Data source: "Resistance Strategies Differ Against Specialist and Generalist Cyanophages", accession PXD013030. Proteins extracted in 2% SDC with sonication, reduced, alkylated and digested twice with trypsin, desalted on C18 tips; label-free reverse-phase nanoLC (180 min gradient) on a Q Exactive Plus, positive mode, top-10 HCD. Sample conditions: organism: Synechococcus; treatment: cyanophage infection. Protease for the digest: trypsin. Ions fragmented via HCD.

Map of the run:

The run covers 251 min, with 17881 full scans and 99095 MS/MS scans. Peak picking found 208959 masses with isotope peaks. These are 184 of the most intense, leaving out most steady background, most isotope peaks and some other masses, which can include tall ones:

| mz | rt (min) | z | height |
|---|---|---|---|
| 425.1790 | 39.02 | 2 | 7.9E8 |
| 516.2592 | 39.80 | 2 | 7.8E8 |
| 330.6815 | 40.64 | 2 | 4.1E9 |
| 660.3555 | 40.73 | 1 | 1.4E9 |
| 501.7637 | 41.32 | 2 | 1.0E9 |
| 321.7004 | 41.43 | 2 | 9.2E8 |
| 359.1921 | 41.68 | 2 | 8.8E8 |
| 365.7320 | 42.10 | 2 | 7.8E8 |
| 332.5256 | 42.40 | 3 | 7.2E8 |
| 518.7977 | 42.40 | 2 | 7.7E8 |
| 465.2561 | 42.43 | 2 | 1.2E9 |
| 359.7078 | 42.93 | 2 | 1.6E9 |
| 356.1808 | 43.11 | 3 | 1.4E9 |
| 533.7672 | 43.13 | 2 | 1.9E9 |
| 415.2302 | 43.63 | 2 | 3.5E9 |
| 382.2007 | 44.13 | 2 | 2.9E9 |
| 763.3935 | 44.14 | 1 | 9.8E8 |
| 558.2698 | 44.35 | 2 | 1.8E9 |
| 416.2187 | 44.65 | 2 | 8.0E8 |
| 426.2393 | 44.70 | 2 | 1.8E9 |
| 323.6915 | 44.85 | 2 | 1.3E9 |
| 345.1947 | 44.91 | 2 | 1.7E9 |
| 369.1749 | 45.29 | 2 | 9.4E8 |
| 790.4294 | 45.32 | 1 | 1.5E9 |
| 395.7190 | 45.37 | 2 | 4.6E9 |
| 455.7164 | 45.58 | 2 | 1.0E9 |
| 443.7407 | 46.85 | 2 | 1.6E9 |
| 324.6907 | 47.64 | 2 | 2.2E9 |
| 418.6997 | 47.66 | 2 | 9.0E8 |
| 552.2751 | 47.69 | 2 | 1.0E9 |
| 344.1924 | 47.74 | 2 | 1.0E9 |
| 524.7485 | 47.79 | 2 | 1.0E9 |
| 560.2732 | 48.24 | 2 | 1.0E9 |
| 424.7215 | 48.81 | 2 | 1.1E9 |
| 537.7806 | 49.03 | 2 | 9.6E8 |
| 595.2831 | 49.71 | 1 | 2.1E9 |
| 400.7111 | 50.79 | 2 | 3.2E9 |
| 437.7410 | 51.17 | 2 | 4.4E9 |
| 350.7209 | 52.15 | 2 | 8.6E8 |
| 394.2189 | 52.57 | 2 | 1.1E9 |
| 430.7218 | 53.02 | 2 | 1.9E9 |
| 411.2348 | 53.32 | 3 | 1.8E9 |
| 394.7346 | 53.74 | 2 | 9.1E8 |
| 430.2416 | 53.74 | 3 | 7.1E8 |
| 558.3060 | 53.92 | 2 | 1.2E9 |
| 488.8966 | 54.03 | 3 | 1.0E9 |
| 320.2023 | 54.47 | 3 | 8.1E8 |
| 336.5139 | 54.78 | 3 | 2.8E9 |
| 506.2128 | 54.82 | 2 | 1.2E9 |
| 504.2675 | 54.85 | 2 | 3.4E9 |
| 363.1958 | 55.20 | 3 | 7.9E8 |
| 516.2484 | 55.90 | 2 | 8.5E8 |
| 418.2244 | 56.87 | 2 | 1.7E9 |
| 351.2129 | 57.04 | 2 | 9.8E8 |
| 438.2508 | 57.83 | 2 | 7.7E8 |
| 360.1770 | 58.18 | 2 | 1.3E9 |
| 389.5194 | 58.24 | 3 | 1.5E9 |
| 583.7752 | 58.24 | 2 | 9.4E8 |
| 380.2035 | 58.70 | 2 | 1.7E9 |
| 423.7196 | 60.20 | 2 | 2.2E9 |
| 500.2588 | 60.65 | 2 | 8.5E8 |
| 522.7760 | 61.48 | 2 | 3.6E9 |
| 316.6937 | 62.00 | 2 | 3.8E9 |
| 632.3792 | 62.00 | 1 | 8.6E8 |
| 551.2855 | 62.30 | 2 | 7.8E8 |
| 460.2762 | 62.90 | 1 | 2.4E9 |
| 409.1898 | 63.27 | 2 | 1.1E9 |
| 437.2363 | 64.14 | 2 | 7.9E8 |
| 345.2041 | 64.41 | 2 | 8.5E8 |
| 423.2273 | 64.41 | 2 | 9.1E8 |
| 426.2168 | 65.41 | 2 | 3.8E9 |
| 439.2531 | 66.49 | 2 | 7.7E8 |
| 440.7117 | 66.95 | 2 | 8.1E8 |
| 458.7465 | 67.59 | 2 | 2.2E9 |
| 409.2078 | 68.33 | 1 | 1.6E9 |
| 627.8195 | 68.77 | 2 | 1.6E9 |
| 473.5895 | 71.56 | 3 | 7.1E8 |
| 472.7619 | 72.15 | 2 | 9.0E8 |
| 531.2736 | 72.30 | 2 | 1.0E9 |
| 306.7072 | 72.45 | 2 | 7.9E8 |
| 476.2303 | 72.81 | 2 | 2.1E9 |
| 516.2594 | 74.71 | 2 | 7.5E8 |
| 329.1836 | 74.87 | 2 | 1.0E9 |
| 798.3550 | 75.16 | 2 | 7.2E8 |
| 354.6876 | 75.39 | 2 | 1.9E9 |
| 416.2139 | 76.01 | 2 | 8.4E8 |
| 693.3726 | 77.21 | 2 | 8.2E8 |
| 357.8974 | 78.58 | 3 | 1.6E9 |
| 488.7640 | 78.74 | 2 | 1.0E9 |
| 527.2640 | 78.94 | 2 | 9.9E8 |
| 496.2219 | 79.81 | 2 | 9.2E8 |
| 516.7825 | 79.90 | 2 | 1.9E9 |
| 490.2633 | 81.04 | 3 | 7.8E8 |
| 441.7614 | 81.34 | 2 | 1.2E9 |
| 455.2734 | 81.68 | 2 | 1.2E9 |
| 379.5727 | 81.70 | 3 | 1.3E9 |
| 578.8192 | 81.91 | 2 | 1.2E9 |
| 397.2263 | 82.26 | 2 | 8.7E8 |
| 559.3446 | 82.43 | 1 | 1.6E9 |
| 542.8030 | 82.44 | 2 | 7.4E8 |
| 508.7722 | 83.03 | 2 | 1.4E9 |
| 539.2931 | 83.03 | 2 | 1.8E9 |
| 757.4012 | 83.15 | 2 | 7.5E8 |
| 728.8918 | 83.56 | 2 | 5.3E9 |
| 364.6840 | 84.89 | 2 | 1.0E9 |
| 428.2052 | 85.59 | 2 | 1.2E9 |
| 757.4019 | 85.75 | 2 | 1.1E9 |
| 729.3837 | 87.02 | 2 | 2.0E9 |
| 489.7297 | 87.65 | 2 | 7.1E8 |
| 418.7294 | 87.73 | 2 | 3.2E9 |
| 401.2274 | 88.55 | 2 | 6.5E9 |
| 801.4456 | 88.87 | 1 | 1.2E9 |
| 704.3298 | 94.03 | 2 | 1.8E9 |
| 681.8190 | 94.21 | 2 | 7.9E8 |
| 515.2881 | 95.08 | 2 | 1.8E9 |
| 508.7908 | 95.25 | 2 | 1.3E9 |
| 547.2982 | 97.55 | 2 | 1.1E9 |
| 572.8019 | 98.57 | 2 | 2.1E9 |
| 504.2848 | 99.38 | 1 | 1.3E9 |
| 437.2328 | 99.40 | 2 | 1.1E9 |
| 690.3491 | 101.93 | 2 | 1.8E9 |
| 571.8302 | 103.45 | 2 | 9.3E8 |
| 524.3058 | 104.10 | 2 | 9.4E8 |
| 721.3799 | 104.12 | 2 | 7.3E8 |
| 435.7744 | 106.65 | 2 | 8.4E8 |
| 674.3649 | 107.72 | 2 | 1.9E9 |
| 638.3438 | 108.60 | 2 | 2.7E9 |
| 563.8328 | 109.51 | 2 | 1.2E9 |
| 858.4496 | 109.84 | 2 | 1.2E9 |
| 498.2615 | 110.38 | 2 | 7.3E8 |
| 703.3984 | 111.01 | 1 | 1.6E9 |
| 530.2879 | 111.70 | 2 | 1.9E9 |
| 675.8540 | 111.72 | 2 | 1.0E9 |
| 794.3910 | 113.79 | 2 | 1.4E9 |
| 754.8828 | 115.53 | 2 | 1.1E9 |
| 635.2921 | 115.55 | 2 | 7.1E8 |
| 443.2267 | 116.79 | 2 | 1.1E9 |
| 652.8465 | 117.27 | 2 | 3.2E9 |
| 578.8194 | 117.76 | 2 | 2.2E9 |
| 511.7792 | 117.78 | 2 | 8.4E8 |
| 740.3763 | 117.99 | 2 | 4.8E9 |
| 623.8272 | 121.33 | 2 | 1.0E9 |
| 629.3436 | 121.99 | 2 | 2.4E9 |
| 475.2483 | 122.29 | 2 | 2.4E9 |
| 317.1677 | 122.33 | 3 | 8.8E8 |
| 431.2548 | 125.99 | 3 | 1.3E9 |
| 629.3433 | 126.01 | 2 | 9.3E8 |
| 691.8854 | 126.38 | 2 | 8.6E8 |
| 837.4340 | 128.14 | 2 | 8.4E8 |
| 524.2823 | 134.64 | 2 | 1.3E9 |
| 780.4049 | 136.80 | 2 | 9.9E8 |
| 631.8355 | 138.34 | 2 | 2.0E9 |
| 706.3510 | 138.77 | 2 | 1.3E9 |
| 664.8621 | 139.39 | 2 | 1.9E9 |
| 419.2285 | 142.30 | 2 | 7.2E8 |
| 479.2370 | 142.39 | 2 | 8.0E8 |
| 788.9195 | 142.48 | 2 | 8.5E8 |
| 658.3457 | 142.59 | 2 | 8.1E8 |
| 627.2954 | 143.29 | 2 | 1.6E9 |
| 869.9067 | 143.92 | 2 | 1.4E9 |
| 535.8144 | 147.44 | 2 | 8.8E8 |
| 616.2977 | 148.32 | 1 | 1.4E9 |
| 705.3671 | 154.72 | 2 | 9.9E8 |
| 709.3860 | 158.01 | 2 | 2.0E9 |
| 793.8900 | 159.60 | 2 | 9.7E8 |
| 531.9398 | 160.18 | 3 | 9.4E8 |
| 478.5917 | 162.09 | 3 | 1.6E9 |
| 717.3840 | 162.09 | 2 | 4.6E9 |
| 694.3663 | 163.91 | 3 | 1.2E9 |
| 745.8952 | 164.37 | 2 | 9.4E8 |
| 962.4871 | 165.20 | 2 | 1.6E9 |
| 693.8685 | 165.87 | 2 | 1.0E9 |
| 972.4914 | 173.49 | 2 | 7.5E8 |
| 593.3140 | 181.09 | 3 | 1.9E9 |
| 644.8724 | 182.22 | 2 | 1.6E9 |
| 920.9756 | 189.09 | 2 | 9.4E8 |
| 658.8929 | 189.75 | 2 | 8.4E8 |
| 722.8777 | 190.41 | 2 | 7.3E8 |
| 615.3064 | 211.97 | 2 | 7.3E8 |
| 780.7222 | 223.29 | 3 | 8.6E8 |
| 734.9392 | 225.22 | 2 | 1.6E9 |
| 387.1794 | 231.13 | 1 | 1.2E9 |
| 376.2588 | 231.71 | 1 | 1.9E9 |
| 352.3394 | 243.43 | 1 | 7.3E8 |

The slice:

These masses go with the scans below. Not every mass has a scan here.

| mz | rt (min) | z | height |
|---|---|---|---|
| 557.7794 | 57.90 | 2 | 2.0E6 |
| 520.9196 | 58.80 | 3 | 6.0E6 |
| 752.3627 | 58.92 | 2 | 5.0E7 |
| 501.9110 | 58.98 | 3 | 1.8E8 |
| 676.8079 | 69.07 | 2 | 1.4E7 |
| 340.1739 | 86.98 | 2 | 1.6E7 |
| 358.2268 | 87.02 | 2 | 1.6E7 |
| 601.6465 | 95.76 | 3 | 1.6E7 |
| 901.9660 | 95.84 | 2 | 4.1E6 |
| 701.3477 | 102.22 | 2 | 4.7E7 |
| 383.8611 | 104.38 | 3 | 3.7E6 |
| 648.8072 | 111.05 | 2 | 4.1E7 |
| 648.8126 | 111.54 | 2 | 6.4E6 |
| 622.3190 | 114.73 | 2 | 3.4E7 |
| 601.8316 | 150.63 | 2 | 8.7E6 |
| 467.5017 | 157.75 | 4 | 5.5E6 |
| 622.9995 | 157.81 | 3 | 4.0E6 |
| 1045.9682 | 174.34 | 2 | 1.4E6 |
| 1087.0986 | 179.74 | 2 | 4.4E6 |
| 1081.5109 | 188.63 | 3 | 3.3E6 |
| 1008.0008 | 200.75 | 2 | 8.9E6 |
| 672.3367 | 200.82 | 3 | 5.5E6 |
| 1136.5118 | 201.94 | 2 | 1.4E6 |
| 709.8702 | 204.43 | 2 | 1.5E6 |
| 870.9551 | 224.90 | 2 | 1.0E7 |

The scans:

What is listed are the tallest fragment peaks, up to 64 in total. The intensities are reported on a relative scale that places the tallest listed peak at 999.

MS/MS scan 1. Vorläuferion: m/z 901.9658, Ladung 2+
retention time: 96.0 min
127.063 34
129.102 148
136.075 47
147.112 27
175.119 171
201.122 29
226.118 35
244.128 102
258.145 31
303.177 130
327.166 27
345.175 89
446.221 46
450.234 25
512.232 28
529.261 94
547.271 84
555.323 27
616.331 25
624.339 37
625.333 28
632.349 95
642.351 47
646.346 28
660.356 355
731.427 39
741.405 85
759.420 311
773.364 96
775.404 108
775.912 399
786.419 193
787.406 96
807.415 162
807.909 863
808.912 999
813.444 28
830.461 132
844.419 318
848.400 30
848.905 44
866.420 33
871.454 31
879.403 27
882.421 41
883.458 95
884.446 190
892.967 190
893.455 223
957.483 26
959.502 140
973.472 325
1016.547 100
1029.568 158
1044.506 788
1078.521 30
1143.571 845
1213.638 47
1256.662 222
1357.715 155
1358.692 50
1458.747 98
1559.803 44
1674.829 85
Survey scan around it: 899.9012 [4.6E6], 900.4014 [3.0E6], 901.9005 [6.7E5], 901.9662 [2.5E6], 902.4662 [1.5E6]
First choice: KDTTTIVAEGNEAAVGAR
How sure: near certain
Matched peaks: {"175.119": "y1", "226.118": "b2-H2O", "244.128": "b2", "303.177": "y3", "327.166": "b3-H2O", "345.175": "b3", "446.221": "b4", "529.261": "b5-H2O", "547.271": "b5", "642.351": "b6-H2O", "660.356": "b6", "731.427": "a7", "741.405": "b7-H2O", "759.420": "b7", "787.406": "y8", "813.444": "b8-NH3", "830.461": "b8", "844.419": "y9", "892.967": "prec-H2O²⁺", "893.455": "prec-NH3²⁺", "959.502": "b9", "973.472": "y10", "1044.506": "y11", "1143.571": "y12", "1256.662": "y13", "1357.715": "y14", "1458.747": "y15", "1559.803": "y16", "1674.829": "y17"}

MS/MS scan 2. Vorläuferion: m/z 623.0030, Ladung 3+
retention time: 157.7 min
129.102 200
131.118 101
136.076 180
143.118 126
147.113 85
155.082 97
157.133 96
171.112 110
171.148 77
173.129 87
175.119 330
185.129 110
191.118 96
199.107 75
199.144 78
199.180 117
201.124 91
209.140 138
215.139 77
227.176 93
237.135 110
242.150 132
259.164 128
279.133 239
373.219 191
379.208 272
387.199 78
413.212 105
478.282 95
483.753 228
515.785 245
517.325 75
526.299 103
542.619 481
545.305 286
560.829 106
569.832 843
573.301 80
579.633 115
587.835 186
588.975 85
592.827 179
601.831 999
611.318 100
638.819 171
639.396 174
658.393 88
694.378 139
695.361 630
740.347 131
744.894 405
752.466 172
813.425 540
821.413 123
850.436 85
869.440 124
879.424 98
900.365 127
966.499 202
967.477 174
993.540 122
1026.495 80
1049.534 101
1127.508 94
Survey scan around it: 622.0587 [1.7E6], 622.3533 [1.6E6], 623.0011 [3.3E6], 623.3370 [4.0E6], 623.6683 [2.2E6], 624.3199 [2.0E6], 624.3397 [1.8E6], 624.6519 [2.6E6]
First choice: LQHVLMDLGDLDSVRR
How sure: near certain
Matched peaks: {"175.119": "y1", "242.150": "b2", "259.164": "y4²⁺", "373.219": "y6²⁺", "379.208": "b3", "478.282": "b4", "515.785": "y9²⁺", "517.325": "y4", "542.619": "y14³⁺", "573.301": "y10²⁺", "638.819": "y11²⁺", "695.361": "y12²⁺", "744.894": "y13²⁺", "813.425": "y14²⁺"}

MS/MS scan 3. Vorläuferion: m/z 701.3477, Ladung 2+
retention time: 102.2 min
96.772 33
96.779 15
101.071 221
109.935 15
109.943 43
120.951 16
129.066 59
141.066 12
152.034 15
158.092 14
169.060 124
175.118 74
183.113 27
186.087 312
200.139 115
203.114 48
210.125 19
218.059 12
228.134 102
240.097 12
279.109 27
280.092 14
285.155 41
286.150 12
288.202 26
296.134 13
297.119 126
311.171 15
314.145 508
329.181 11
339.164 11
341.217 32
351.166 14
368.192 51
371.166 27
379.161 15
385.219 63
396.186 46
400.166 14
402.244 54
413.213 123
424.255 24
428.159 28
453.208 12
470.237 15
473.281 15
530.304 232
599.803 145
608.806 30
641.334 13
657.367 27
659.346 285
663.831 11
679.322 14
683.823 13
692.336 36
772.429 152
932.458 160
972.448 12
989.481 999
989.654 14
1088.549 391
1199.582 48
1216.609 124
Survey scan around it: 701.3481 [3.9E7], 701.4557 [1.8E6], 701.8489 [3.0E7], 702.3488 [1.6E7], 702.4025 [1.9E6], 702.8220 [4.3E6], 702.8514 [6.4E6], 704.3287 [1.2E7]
First choice: GQQVGC[Carbamidomethyl]IEGANLR
How sure: near certain
Matched peaks: {"101.071": "imm Q", "129.066": "internal-GA", "158.092": "a2", "169.060": "b2-NH3", "175.118": "y1", "186.087": "b2", "200.139": "internal-QV-CO", "218.059": "internal-GC[Carbamidomethyl]", "228.134": "internal-QV", "285.155": "internal-QVG", "286.150": "a3", "288.202": "y2", "296.134": "b3-H2O", "297.119": "b3-NH3", "314.145": "b3", "385.219": "y3-NH3", "396.186": "b4-NH3", "402.244": "y3", "413.213": "b4", "453.208": "b5-NH3", "470.237": "b5", "473.281": "y4", "530.304": "y5", "599.803": "y11-H2O²⁺", "608.806": "y11²⁺", "641.334": "y6-H2O", "659.346": "y6", "663.831": "y12-H2O²⁺", "692.336": "prec-H2O²⁺", "772.429": "y7", "932.458": "y8", "972.448": "y9-NH3", "989.481": "y9", "1088.549": "y10", "1199.582": "y11-NH3", "1216.609": "y11"}

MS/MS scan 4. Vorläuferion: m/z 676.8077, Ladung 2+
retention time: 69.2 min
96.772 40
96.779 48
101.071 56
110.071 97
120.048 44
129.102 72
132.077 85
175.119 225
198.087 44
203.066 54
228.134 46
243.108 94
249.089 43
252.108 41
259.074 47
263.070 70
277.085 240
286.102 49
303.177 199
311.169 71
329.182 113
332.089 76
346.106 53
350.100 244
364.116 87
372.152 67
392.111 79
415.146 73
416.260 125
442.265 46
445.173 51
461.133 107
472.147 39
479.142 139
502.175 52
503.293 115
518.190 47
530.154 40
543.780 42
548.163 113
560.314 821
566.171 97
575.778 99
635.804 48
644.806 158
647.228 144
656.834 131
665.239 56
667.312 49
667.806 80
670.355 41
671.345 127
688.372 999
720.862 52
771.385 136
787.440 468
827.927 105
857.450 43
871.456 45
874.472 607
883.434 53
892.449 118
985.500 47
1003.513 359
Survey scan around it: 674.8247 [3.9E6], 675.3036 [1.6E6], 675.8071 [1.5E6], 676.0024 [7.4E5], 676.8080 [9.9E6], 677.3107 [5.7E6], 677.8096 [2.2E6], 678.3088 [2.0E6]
First choice: SDM[Oxidation]ESVQGSIQR
How sure: near certain
Matched peaks: {"101.071": "imm Q", "175.119": "y1", "203.066": "b2", "228.134": "internal-VQ", "249.089": "internal-M[Oxidation]E-CO", "259.074": "internal-M[Oxidation]E-H2O", "263.070": "internal-DM[Oxidation]", "277.085": "internal-M[Oxidation]E", "286.102": "b3-CH4SO", "303.177": "y2", "311.169": "internal-SIQ-H2O", "329.182": "internal-SIQ", "332.089": "b3-H2O", "346.106": "internal-M[Oxidation]ES-H2O", "350.100": "b3", "364.116": "internal-M[Oxidation]ES", "392.111": "internal-DM[Oxidation]E", "415.146": "b4-CH4SO", "416.260": "y3", "461.133": "b4-H2O", "479.142": "b4", "502.175": "b5-CH4SO", "503.293": "y4", "543.780": "y10-CH4SO²⁺", "548.163": "b5-H2O", "560.314": "y5", "566.171": "b5", "575.778": "y10²⁺", "644.806": "prec-CH4SO²⁺", "647.228": "b6-H2O", "665.239": "b6", "667.806": "prec-H2O²⁺", "670.355": "y6-H2O", "671.345": "y6-NH3", "688.372": "y6", "787.440": "y7", "857.450": "y8-NH3", "874.472": "y8", "985.500": "y9-H2O", "1003.513": "y9"}

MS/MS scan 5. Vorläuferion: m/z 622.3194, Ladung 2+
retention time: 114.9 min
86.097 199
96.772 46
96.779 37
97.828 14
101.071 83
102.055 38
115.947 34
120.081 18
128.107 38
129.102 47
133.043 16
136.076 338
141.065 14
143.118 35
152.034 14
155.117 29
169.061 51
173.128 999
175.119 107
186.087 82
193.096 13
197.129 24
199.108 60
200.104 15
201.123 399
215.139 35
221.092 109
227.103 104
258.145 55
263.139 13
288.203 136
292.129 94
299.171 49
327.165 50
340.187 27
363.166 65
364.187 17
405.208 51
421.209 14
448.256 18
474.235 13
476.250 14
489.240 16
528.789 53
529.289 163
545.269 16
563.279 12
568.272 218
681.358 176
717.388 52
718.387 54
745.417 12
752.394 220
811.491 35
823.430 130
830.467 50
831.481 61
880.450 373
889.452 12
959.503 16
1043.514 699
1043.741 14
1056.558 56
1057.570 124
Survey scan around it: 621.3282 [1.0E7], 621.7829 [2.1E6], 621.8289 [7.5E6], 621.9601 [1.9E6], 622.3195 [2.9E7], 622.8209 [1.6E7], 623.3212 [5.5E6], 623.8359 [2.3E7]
First choice: unassigned

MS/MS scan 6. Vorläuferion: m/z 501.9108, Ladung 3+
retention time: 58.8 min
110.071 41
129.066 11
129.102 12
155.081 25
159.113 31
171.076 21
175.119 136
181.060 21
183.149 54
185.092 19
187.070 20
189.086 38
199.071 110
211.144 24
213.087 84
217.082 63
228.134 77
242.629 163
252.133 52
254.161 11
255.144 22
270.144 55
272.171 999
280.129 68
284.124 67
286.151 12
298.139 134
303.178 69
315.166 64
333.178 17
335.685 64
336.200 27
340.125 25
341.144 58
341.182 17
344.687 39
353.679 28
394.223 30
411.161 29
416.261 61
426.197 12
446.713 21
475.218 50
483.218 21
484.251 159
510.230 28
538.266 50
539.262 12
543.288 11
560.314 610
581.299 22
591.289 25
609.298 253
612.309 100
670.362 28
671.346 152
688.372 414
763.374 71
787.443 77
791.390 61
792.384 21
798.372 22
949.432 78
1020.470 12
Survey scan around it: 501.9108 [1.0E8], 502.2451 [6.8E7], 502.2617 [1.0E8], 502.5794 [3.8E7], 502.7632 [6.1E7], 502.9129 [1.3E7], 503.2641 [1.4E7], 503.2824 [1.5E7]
First choice: VVHSDAPGEGAPDPR
How sure: near certain
Matched peaks: {"110.071": "imm H", "129.066": "internal-GA", "155.081": "internal-PG", "175.119": "y1", "185.092": "internal-PD-CO", "187.070": "internal-DA", "213.087": "internal-PD", "242.629": "y4²⁺", "254.161": "y2-H2O", "255.144": "y2-NH3", "272.171": "y2", "284.124": "internal-DAP", "336.200": "b3", "340.125": "internal-HSD", "341.144": "internal-DAPG", "353.679": "b7²⁺", "411.161": "internal-HSDA", "446.713": "b9²⁺", "475.218": "b10²⁺", "484.251": "y4", "538.266": "b5", "581.299": "a6", "591.289": "b6-H2O", "609.298": "b6", "612.309": "y6", "763.374": "b8", "798.372": "y8", "949.432": "b10", "1020.470": "b11"}

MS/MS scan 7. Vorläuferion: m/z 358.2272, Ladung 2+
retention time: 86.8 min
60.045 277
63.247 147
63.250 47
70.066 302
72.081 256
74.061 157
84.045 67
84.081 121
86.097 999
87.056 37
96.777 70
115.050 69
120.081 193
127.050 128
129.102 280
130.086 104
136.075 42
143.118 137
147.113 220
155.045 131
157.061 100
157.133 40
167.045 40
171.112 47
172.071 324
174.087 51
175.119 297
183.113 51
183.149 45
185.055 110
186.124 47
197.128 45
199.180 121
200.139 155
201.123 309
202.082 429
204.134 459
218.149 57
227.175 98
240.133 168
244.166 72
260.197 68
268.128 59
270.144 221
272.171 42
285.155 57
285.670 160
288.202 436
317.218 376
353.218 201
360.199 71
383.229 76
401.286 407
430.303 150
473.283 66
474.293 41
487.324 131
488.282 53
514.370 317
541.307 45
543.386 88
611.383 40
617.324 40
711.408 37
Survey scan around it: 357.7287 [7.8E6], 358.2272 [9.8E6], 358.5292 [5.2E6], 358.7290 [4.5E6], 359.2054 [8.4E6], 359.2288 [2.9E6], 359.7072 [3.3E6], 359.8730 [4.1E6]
First choice: SGGLLLR
How sure: likely
Alternatives: LNGLLGK isolated at M+1 - long shot
Matched peaks for the leading candidate: {"60.045": "a1", "86.097": "imm L/I", "127.050": "b2-H2O", "174.087": "a3", "175.119": "y1", "202.082": "b3", "288.202": "y2", "401.286": "y3", "514.370": "y4", "611.383": "y6-NH3"}

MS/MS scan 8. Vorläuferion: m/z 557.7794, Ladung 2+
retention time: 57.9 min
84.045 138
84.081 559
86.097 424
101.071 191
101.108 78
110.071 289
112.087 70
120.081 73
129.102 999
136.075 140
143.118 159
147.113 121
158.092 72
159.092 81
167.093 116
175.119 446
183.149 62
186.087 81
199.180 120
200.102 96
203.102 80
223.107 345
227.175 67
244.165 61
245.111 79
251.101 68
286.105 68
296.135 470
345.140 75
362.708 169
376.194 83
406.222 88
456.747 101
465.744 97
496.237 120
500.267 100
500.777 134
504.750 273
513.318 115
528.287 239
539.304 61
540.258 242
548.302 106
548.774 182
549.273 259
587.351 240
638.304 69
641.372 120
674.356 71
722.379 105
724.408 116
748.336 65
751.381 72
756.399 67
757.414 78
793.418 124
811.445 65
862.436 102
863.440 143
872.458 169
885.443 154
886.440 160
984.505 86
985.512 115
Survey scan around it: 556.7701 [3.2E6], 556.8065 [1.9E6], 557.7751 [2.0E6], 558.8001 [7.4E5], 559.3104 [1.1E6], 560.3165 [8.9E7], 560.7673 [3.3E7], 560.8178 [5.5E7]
First choice: DSTSHGIIER
How sure: near certain
Matched peaks: {"84.045": "imm E-H2O", "86.097": "imm L/I", "110.071": "imm H", "112.087": "imm R-NH3", "158.092": "y1-NH3", "175.119": "y1", "286.105": "b3-H2O", "362.708": "y6²⁺", "406.222": "y7²⁺", "456.747": "y8²⁺", "500.267": "y9²⁺", "548.774": "prec-H2O²⁺", "587.351": "y5", "724.408": "y6", "811.445": "y7"}

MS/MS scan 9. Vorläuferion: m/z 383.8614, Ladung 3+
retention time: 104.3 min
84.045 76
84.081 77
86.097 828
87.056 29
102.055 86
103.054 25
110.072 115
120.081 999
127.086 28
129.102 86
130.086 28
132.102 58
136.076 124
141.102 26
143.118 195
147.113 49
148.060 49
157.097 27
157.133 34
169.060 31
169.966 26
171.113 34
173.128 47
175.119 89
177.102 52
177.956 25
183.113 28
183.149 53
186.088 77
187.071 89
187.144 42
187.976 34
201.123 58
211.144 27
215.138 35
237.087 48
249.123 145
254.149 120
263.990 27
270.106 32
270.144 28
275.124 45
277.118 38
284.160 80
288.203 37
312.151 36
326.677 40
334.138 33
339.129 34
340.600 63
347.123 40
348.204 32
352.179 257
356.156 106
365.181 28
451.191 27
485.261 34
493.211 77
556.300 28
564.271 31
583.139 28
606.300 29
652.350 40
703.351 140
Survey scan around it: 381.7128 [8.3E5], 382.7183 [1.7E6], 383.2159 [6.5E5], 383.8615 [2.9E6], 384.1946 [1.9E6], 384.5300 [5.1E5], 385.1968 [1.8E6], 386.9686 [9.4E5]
First choice: FEGLPLHHAE
How sure: near certain
Matched peaks: {"84.045": "imm E-H2O", "86.097": "imm L/I", "102.055": "imm E", "110.072": "imm H", "120.081": "imm F", "143.118": "internal-GL-CO", "148.060": "y1", "169.060": "internal-EG-H2O", "171.113": "internal-GL", "183.149": "internal-LP-CO", "187.071": "internal-EG", "211.144": "internal-LP", "249.123": "a2", "275.124": "internal-HH", "277.118": "b2", "334.138": "b3", "348.204": "internal-PLH", "352.179": "y6²⁺", "356.156": "y3", "485.261": "internal-PLHH", "493.211": "y4", "556.300": "internal-PLHHA", "606.300": "y5", "703.351": "y6"}

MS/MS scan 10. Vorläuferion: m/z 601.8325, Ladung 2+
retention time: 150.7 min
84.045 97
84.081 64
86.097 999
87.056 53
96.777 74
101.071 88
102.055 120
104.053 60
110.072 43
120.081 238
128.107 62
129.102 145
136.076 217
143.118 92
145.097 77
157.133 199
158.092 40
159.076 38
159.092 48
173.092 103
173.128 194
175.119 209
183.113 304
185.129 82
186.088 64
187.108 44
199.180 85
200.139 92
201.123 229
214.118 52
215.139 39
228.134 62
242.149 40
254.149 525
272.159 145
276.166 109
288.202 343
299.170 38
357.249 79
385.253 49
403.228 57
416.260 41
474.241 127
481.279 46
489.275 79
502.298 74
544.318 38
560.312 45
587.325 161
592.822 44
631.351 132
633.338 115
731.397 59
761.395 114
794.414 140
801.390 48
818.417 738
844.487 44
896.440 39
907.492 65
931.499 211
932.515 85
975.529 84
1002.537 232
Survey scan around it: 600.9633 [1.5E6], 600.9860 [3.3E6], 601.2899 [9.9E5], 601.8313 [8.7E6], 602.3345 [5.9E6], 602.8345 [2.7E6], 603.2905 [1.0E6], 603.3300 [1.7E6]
First choice: VTAIGQMVDLR
How sure: near certain
Matched peaks: {"84.045": "imm Q-NH3", "86.097": "imm L/I", "101.071": "imm Q", "104.053": "imm M", "145.097": "internal-TA-CO", "157.133": "internal-AI-CO", "158.092": "y1-NH3", "173.092": "internal-TA", "173.128": "a2", "175.119": "y1", "183.113": "b2-H2O", "185.129": "internal-AI", "186.088": "internal-GQ", "201.123": "b2", "242.149": "internal-AIG", "254.149": "b3-H2O", "272.159": "b3", "288.202": "y2", "299.170": "internal-IGQ", "403.228": "y3", "502.298": "y4", "592.822": "prec-H2O²⁺", "633.338": "y5", "761.395": "y6", "801.390": "y7-NH3", "818.417": "y7", "931.499": "y8", "1002.537": "y9"}

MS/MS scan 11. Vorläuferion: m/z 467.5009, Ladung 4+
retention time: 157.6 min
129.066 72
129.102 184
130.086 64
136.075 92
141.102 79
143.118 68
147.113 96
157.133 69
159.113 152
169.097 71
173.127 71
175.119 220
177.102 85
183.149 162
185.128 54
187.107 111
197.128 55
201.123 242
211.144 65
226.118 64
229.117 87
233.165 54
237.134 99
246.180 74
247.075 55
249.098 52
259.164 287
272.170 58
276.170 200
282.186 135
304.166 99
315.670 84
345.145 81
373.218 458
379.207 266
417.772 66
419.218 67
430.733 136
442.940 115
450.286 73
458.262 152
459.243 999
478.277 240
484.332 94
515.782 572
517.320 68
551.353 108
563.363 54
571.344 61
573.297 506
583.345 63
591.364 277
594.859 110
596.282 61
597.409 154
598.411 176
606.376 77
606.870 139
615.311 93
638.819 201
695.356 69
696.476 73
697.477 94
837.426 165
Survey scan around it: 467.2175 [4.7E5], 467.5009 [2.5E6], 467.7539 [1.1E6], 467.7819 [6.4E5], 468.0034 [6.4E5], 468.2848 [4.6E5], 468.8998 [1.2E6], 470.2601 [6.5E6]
The same neutral mass as scan 2, in a different charge state and at about the same time. The peaks in common include that scan's y1, y4, y4²⁺, y6²⁺, y9²⁺, y10²⁺, y11²⁺ and y12²⁺.
First choice: LQHVLMDLGDLDSVRR
How sure: near certain
Matched peaks: {"159.113": "internal-SV-CO", "169.097": "internal-SV-H2O", "175.119": "y1", "187.107": "internal-SV", "201.123": "internal-DL-CO", "229.117": "internal-DL", "237.134": "internal-HV", "247.075": "internal-MD", "259.164": "y4²⁺", "373.218": "y6²⁺", "379.207": "b3", "419.218": "b7²⁺", "430.733": "y7²⁺", "459.243": "y8²⁺", "478.277": "b4", "515.782": "y9²⁺", "517.320": "y4", "563.363": "a5", "573.297": "y10²⁺", "591.364": "b5", "638.819": "y11²⁺", "695.356": "y12²⁺", "837.426": "b7"}

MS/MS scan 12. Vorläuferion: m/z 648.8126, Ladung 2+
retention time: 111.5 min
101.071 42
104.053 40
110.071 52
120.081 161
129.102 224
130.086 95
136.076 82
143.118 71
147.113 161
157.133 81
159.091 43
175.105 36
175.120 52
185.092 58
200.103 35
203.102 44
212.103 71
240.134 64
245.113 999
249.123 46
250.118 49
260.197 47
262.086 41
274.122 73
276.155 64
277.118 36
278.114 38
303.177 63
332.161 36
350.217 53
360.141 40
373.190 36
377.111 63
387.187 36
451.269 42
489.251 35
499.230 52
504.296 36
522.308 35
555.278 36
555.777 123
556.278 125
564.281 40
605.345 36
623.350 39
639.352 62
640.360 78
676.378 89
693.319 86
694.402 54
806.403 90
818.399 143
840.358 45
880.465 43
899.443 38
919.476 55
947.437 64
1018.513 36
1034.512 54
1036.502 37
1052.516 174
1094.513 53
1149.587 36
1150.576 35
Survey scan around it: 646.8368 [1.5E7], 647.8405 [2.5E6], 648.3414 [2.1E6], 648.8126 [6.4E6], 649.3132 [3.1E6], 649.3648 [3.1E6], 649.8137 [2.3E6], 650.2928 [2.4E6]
First choice: VIHTATAWGDPE
How sure: near certain
Matched peaks: {"110.071": "imm H", "159.091": "imm W", "245.113": "y2", "303.177": "b6-H2O²⁺", "350.217": "b3", "360.141": "y3", "451.269": "b4", "504.296": "b5-H2O", "522.308": "b5", "605.345": "b6-H2O", "623.350": "b6", "676.378": "b7-H2O", "694.402": "b7", "880.465": "b8", "919.476": "b9-H2O", "1034.512": "b10-H2O", "1052.516": "b10", "1149.587": "b11"}

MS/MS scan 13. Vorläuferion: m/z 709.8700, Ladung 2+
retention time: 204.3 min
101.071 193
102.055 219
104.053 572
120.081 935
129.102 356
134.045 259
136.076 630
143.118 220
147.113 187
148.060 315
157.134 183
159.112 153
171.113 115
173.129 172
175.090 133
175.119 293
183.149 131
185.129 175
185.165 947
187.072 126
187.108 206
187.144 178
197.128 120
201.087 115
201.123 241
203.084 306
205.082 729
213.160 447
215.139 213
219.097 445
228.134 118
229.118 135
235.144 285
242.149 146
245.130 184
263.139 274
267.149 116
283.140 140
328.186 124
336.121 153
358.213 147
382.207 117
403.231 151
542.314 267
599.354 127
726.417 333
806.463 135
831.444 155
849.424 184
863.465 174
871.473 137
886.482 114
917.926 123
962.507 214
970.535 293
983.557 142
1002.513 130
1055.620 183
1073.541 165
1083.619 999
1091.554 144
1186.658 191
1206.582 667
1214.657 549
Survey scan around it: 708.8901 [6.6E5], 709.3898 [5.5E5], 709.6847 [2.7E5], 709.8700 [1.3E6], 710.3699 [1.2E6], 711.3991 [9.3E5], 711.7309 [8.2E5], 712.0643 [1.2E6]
First choice: VLDELRPFLMAD
How sure: near certain
Matched peaks: {"102.055": "imm E", "104.053": "imm M", "120.081": "imm F", "134.045": "y1", "175.090": "internal-MA-CO", "185.165": "a2", "187.072": "y2-H2O", "201.123": "internal-LD-CO", "203.084": "internal-MA", "205.082": "y2", "213.160": "b2", "229.118": "internal-LD", "245.130": "internal-PF", "328.186": "b3", "336.121": "y3", "358.213": "internal-PFL", "403.231": "b7-H2O²⁺", "542.314": "b9²⁺", "726.417": "b6", "849.424": "y7", "962.507": "y8", "970.535": "b8", "1055.620": "a9", "1073.541": "y9-H2O", "1083.619": "b9", "1091.554": "y9", "1186.658": "a10", "1206.582": "y10", "1214.657": "b10"}

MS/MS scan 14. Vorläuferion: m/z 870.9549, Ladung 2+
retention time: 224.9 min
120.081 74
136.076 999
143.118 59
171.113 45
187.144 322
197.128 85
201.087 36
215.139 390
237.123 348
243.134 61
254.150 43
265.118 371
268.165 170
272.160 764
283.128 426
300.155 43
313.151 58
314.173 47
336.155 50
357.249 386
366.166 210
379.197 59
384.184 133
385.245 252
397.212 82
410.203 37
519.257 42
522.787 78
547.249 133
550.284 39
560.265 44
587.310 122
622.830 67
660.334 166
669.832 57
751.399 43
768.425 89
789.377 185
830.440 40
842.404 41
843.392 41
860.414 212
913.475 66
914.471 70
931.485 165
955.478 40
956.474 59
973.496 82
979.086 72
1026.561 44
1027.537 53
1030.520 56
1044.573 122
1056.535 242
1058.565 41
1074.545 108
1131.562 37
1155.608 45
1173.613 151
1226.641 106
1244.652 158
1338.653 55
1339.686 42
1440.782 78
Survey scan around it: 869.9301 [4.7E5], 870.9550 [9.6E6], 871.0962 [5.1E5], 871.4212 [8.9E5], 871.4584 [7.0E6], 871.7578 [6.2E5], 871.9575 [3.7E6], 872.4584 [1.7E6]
First choice: TLGLPTNAYIEALTYT
How sure: near certain
Matched peaks: {"136.076": "imm Y", "143.118": "internal-LG-CO", "171.113": "internal-LG", "187.144": "a2", "197.128": "b2-H2O", "201.087": "internal-EA", "215.139": "b2", "243.134": "internal-IE", "254.150": "b3-H2O", "265.118": "y2-H2O", "268.165": "internal-GLP", "272.160": "b3", "283.128": "y2", "313.151": "internal-PTN", "314.173": "internal-IEA", "357.249": "a4", "366.166": "y3-H2O", "384.184": "internal-PTNA", "385.245": "b4", "547.249": "internal-PTNAY", "550.284": "y5-H2O", "660.334": "internal-PTNAYI", "751.399": "b8-NH3", "768.425": "b8", "913.475": "b9-H2O", "914.471": "b9-H2O M+1", "931.485": "b9", "955.478": "y8-H2O", "973.496": "y8", "1026.561": "b10-H2O", "1027.537": "b10-NH3", "1044.573": "b10", "1155.608": "b11-H2O", "1173.613": "b11", "1226.641": "b12-H2O", "1244.652": "b12", "1338.653": "y12-H2O", "1440.782": "b14-H2O"}

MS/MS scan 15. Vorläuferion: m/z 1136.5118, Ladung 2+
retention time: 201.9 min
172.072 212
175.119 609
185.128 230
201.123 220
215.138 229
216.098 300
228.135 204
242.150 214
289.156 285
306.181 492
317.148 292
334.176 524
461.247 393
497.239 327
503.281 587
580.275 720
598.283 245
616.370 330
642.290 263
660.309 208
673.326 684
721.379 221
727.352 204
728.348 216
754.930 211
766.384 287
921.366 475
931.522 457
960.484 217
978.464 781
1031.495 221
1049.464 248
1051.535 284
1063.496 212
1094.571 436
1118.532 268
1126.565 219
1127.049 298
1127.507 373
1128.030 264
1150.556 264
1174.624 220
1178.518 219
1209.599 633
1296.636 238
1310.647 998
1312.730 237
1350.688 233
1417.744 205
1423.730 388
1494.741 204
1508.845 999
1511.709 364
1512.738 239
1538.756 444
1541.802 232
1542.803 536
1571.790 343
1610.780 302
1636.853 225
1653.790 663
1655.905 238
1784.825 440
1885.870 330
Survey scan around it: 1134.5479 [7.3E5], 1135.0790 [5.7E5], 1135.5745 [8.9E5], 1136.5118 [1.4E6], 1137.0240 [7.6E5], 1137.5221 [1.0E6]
First choice: GNSQTMDDLTDYSDLIQEVK
How sure: very likely
Matched peaks: {"172.072": "b2", "317.148": "internal-SQT", "503.281": "y4", "616.370": "y5", "1094.571": "y9", "1127.507": "prec-H2O²⁺", "1209.599": "y10", "1310.647": "y11", "1423.730": "y12", "1538.756": "y13", "1653.790": "y14", "1784.825": "y15", "1885.870": "y16"}

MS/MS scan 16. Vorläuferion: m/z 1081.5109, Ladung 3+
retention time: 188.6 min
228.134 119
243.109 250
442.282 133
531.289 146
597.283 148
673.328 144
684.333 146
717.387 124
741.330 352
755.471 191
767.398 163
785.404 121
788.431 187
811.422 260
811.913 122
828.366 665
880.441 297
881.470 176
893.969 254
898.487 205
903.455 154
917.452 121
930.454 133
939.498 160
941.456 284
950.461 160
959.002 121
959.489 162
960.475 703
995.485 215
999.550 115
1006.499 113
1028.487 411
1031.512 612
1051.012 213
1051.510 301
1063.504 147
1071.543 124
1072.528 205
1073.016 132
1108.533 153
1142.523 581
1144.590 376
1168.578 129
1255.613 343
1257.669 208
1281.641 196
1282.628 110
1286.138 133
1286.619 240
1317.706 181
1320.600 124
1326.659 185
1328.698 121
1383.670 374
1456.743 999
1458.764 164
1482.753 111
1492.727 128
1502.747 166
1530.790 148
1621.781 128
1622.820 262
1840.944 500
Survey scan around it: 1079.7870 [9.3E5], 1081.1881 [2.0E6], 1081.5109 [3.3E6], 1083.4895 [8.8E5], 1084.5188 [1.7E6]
First choice: LASDSPLTLTTEESGEQ[Deamidated]VQLNSLSGSYQMR
How sure: likely
Alternatives: LASDSPLTLTTEESGEQVQLNSLSGSYQMR isolated at M+1 - long shot
Matched peaks for the leading candidate: {"597.283": "y4", "741.330": "y6", "767.398": "b8-H2O", "785.404": "b8", "828.366": "y7", "898.487": "b9", "941.456": "y8", "999.550": "b10", "1028.487": "y9", "1142.523": "y10", "1255.613": "y11", "1383.670": "y12", "1482.753": "y13", "1502.747": "b15", "1621.781": "prec²⁺"}

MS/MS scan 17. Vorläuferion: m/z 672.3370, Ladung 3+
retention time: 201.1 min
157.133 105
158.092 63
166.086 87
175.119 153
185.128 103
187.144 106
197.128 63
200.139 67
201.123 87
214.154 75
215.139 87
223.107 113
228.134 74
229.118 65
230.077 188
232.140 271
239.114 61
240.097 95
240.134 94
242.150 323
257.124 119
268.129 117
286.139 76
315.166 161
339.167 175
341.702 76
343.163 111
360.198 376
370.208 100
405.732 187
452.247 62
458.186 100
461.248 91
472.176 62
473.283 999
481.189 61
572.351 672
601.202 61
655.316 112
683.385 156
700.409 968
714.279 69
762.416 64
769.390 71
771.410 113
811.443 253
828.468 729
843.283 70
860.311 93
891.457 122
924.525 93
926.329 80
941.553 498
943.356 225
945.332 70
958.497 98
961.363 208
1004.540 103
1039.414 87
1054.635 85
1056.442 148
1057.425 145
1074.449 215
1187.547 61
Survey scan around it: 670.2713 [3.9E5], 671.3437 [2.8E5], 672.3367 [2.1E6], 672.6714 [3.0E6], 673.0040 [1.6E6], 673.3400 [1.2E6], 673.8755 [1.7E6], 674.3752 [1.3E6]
First choice: GGDLDC[Carbamidomethyl]NQTILQQVLQGR
How sure: near certain
Matched peaks: {"158.092": "y1-NH3", "175.119": "y1", "187.144": "internal-TI-CO", "197.128": "internal-TI-H2O", "200.139": "internal-QV-CO", "201.123": "internal-DL-CO", "214.154": "internal-LQ-CO", "215.139": "internal-TI", "228.134": "internal-QV", "229.118": "internal-DL", "230.077": "b3", "232.140": "y2", "242.150": "internal-LQ", "257.124": "internal-QQ", "286.139": "internal-GDL", "315.166": "a4", "343.163": "b4", "360.198": "y3", "370.208": "internal-LQQ", "458.186": "b5", "473.283": "y4", "572.351": "y5", "683.385": "y6-NH3", "700.409": "y6", "811.443": "y7-NH3", "828.468": "y7", "924.525": "y8-NH3", "941.553": "y8", "943.356": "b9-H2O", "961.363": "b9", "1054.635": "y9", "1056.442": "b10-H2O", "1057.425": "b10-NH3", "1074.449": "b10"}

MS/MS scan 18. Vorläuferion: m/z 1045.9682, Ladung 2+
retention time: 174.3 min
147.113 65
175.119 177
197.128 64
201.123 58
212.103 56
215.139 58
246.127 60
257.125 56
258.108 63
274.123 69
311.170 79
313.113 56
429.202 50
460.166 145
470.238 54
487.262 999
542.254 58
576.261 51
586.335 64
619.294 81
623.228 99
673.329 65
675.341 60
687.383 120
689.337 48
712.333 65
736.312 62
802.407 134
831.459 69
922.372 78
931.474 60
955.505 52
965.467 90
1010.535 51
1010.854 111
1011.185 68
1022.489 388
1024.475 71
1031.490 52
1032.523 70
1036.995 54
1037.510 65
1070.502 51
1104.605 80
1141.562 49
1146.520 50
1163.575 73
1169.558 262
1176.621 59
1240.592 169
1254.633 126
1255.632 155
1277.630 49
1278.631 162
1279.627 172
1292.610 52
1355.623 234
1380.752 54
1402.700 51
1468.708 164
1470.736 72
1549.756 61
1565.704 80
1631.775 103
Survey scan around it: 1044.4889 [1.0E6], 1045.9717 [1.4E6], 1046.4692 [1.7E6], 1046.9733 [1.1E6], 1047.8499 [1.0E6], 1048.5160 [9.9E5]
First choice: DSQEYLDAFGYDTVPSQR
How sure: near certain
Matched peaks: {"175.119": "y1", "197.128": "internal-VP", "201.123": "internal-TV", "258.108": "internal-QE", "313.113": "b3-H2O", "460.166": "b4", "470.238": "y4-NH3", "487.262": "y4", "586.335": "y5", "623.228": "b5", "687.383": "y6", "736.312": "b6", "802.407": "y7", "922.372": "b8", "965.467": "y8", "1022.489": "y9", "1169.558": "y10", "1240.592": "y11", "1355.623": "y12", "1468.708": "y13", "1631.775": "y14"}

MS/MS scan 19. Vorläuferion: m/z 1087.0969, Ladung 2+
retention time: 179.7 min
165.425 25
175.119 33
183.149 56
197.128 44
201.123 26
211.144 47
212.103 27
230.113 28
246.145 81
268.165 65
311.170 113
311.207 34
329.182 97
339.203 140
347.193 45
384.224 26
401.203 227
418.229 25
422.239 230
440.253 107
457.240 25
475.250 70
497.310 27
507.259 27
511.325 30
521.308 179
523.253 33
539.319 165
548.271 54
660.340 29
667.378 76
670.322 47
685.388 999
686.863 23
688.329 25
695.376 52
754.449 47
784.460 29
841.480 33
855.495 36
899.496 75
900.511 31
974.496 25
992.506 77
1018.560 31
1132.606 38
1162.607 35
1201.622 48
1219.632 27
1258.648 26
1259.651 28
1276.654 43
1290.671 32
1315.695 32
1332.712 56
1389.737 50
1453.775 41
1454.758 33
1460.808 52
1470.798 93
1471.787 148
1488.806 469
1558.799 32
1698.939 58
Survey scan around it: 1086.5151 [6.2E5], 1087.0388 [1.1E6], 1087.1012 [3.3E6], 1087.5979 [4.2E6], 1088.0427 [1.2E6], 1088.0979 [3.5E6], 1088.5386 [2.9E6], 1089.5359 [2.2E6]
First choice: VLNGLKETYNSLGVPIGATVQ
How sure: near certain
Matched peaks: {"183.149": "internal-PI-CO", "197.128": "internal-VP", "201.123": "internal-SL", "211.144": "internal-PI", "212.103": "internal-GAT-H2O", "230.113": "internal-GAT", "246.145": "y2", "268.165": "internal-PIG", "329.182": "y3-H2O", "339.203": "internal-PIGA", "347.193": "y3", "384.224": "b4", "401.203": "y4-NH3", "418.229": "y4", "440.253": "internal-PIGAT", "457.240": "y5-H2O", "475.250": "y5", "497.310": "b5", "539.319": "internal-PIGATV", "667.378": "y7-H2O", "685.388": "y7", "686.863": "b13-NH3²⁺", "695.376": "b13²⁺", "754.449": "b7", "784.460": "y8", "841.480": "y9", "855.495": "b8", "1018.560": "b9", "1132.606": "b10", "1201.622": "b11-H2O", "1219.632": "b11", "1315.695": "b12-NH3", "1332.712": "b12", "1389.737": "b13", "1460.808": "a14", "1470.798": "b14-H2O", "1471.787": "b14-NH3", "1488.806": "b14", "1698.939": "b16"}

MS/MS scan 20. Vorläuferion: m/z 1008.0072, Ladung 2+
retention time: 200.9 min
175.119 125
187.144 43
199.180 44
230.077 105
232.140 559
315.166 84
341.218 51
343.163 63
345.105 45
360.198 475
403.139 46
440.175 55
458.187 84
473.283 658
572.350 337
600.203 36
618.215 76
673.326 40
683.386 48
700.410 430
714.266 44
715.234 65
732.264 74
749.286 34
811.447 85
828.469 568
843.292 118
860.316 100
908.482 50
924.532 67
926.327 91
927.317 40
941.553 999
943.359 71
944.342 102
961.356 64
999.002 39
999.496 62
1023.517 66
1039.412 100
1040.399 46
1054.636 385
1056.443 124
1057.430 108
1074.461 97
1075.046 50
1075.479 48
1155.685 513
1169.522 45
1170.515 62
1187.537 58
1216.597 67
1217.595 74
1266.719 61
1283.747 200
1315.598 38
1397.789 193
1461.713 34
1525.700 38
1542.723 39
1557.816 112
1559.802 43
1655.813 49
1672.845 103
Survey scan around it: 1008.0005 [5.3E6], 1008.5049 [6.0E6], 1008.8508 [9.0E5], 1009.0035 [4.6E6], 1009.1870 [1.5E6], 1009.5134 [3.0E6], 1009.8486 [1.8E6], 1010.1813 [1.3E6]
The same neutral mass as scan 17, at another charge and at about the same time. Recurring here: that scan's y2, y3, y4, y5, y6, y7, y8 and y9.
First choice: GGDLDC[Carbamidomethyl]NQTILQQVLQGR
How sure: near certain
Matched peaks: {"175.119": "y1", "230.077": "b3", "232.140": "y2", "315.166": "a4", "341.218": "internal-QVL", "343.163": "b4", "360.198": "y3", "403.139": "internal-C[Carbamidomethyl]NQ", "440.175": "b5-H2O", "458.187": "b5", "473.283": "y4", "572.350": "y5", "600.203": "b6-H2O", "618.215": "b6", "683.386": "y6-NH3", "700.410": "y6", "715.234": "b7-NH3", "732.264": "b7", "811.447": "y7-NH3", "828.469": "y7", "843.292": "b8-NH3", "860.316": "b8", "924.532": "y8-NH3", "941.553": "y8", "943.359": "b9-H2O", "944.342": "b9-NH3", "999.002": "prec-H2O²⁺", "999.496": "prec-NH3²⁺", "1054.636": "y9", "1056.443": "b10-H2O", "1057.430": "b10-NH3", "1074.461": "b10", "1155.685": "y10", "1169.522": "b11-H2O", "1170.515": "b11-NH3", "1187.537": "b11", "1266.719": "y11-NH3", "1283.747": "y11", "1315.598": "b12", "1397.789": "y12", "1525.700": "b14-NH3", "1542.723": "b14", "1557.816": "y13", "1655.813": "b15", "1672.845": "y14"}

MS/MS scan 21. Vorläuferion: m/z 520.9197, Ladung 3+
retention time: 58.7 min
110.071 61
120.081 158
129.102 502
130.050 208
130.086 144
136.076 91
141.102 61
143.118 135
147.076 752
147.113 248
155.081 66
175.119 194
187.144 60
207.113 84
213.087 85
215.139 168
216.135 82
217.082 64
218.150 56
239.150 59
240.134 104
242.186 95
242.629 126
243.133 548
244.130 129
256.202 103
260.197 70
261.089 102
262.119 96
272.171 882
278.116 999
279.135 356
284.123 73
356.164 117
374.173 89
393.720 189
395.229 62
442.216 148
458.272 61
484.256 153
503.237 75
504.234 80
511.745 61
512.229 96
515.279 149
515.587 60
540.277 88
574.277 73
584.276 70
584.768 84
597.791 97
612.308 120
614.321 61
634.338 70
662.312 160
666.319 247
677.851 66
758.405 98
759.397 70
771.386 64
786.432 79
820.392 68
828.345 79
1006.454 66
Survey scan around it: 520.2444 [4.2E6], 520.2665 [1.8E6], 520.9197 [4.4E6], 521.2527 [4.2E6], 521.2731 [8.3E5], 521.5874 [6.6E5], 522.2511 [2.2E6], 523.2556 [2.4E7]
First choice: VVH[Carbamidomethyl]SDAPGEGAPDPR
How sure: toss-up
Alternatives: [Carbamidomethyl]-VVHSDAPGEGAPDPR - long shot; VVHSD[Carbamidomethyl]APGEGAPDPR - long shot
Matched peaks for the leading candidate: {"110.071": "imm H", "175.119": "y1", "242.629": "y4²⁺", "272.171": "y2", "284.123": "internal-DAP", "584.768": "y12²⁺", "612.308": "y6", "666.319": "b6", "820.392": "b8", "1006.454": "b10"}

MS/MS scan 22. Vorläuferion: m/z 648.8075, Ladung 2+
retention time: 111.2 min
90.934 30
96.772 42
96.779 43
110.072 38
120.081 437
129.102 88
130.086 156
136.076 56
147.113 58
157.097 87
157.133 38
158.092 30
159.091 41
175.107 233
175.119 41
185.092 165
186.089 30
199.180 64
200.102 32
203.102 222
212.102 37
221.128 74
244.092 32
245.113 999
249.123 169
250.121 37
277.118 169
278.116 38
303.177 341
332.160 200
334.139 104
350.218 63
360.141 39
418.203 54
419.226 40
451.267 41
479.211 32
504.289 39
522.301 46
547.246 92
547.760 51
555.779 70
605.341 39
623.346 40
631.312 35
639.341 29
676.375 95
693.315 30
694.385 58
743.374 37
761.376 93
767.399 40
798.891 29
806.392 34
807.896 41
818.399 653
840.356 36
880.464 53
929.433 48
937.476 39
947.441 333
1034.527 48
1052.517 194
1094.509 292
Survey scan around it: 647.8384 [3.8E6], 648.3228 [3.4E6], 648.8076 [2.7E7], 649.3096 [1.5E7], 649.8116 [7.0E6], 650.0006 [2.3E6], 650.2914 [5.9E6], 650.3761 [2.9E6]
The same precursor as scan 12 and at about the same time. Shared peaks include that scan's b4, b5, b6, b7, b8, b10, y2 and y3.
First choice: VIHTATAWGDPE
How sure: very likely
Matched peaks: {"110.072": "imm H", "159.091": "imm W", "245.113": "y2", "303.177": "b6-H2O²⁺", "350.218": "b3", "360.141": "y3", "451.267": "b4", "504.289": "b5-H2O", "522.301": "b5", "605.341": "b6-H2O", "623.346": "b6", "676.375": "b7-H2O", "694.385": "b7", "880.464": "b8", "937.476": "b9", "1052.517": "b10"}

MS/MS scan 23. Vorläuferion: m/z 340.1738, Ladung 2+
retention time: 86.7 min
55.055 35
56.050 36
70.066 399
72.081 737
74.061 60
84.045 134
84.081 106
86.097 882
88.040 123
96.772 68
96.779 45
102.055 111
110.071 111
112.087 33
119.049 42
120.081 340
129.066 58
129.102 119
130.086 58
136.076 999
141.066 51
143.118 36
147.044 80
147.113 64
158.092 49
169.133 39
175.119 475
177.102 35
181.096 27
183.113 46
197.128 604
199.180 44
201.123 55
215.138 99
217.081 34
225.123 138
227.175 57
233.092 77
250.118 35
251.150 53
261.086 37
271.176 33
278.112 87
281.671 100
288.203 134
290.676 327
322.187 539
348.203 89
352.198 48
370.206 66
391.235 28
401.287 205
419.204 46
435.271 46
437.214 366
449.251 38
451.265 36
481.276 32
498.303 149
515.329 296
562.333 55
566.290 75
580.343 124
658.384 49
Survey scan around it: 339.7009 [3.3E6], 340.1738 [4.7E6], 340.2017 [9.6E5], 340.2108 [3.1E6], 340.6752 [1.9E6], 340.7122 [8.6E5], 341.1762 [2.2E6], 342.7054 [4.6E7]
First choice: no reliable match

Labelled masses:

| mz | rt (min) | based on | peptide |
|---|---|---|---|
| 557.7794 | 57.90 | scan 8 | DSTSHGIIER |
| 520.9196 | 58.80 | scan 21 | VVH[Carbamidomethyl]SDAPGEGAPDPR (only a guess) |
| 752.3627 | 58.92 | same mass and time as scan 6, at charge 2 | VVHSDAPGEGAPDPR |
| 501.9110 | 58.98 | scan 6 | VVHSDAPGEGAPDPR |
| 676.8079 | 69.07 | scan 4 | SDM[Oxidation]ESVQGSIQR |
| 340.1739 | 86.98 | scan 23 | not assigned |
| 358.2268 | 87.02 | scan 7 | SGGLLLR (uncertain) |
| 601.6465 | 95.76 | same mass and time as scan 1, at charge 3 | KDTTTIVAEGNEAAVGAR |
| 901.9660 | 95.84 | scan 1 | KDTTTIVAEGNEAAVGAR |
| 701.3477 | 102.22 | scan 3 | GQQVGC[Carbamidomethyl]IEGANLR |
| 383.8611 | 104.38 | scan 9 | FEGLPLHHAE |
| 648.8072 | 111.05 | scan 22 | VIHTATAWGDPE |
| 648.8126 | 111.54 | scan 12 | VIHTATAWGDPE |
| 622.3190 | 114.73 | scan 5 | not assigned |
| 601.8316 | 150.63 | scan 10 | VTAIGQMVDLR |
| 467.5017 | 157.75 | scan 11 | LQHVLMDLGDLDSVRR |
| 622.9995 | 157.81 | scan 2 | LQHVLMDLGDLDSVRR |
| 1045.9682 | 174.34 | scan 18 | DSQEYLDAFGYDTVPSQR |
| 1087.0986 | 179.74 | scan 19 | VLNGLKETYNSLGVPIGATVQ |
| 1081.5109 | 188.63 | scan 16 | LASDSPLTLTTEESGEQ[Deamidated]VQLNSLSGSYQMR (uncertain) |
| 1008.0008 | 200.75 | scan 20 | GGDLDC[Carbamidomethyl]NQTILQQVLQGR |
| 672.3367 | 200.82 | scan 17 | GGDLDC[Carbamidomethyl]NQTILQQVLQGR |
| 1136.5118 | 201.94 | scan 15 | GNSQTMDDLTDYSDLIQEVK |
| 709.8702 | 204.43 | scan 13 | VLDELRPFLMAD |
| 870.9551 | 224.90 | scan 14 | TLGLPTNAYIEALTYT |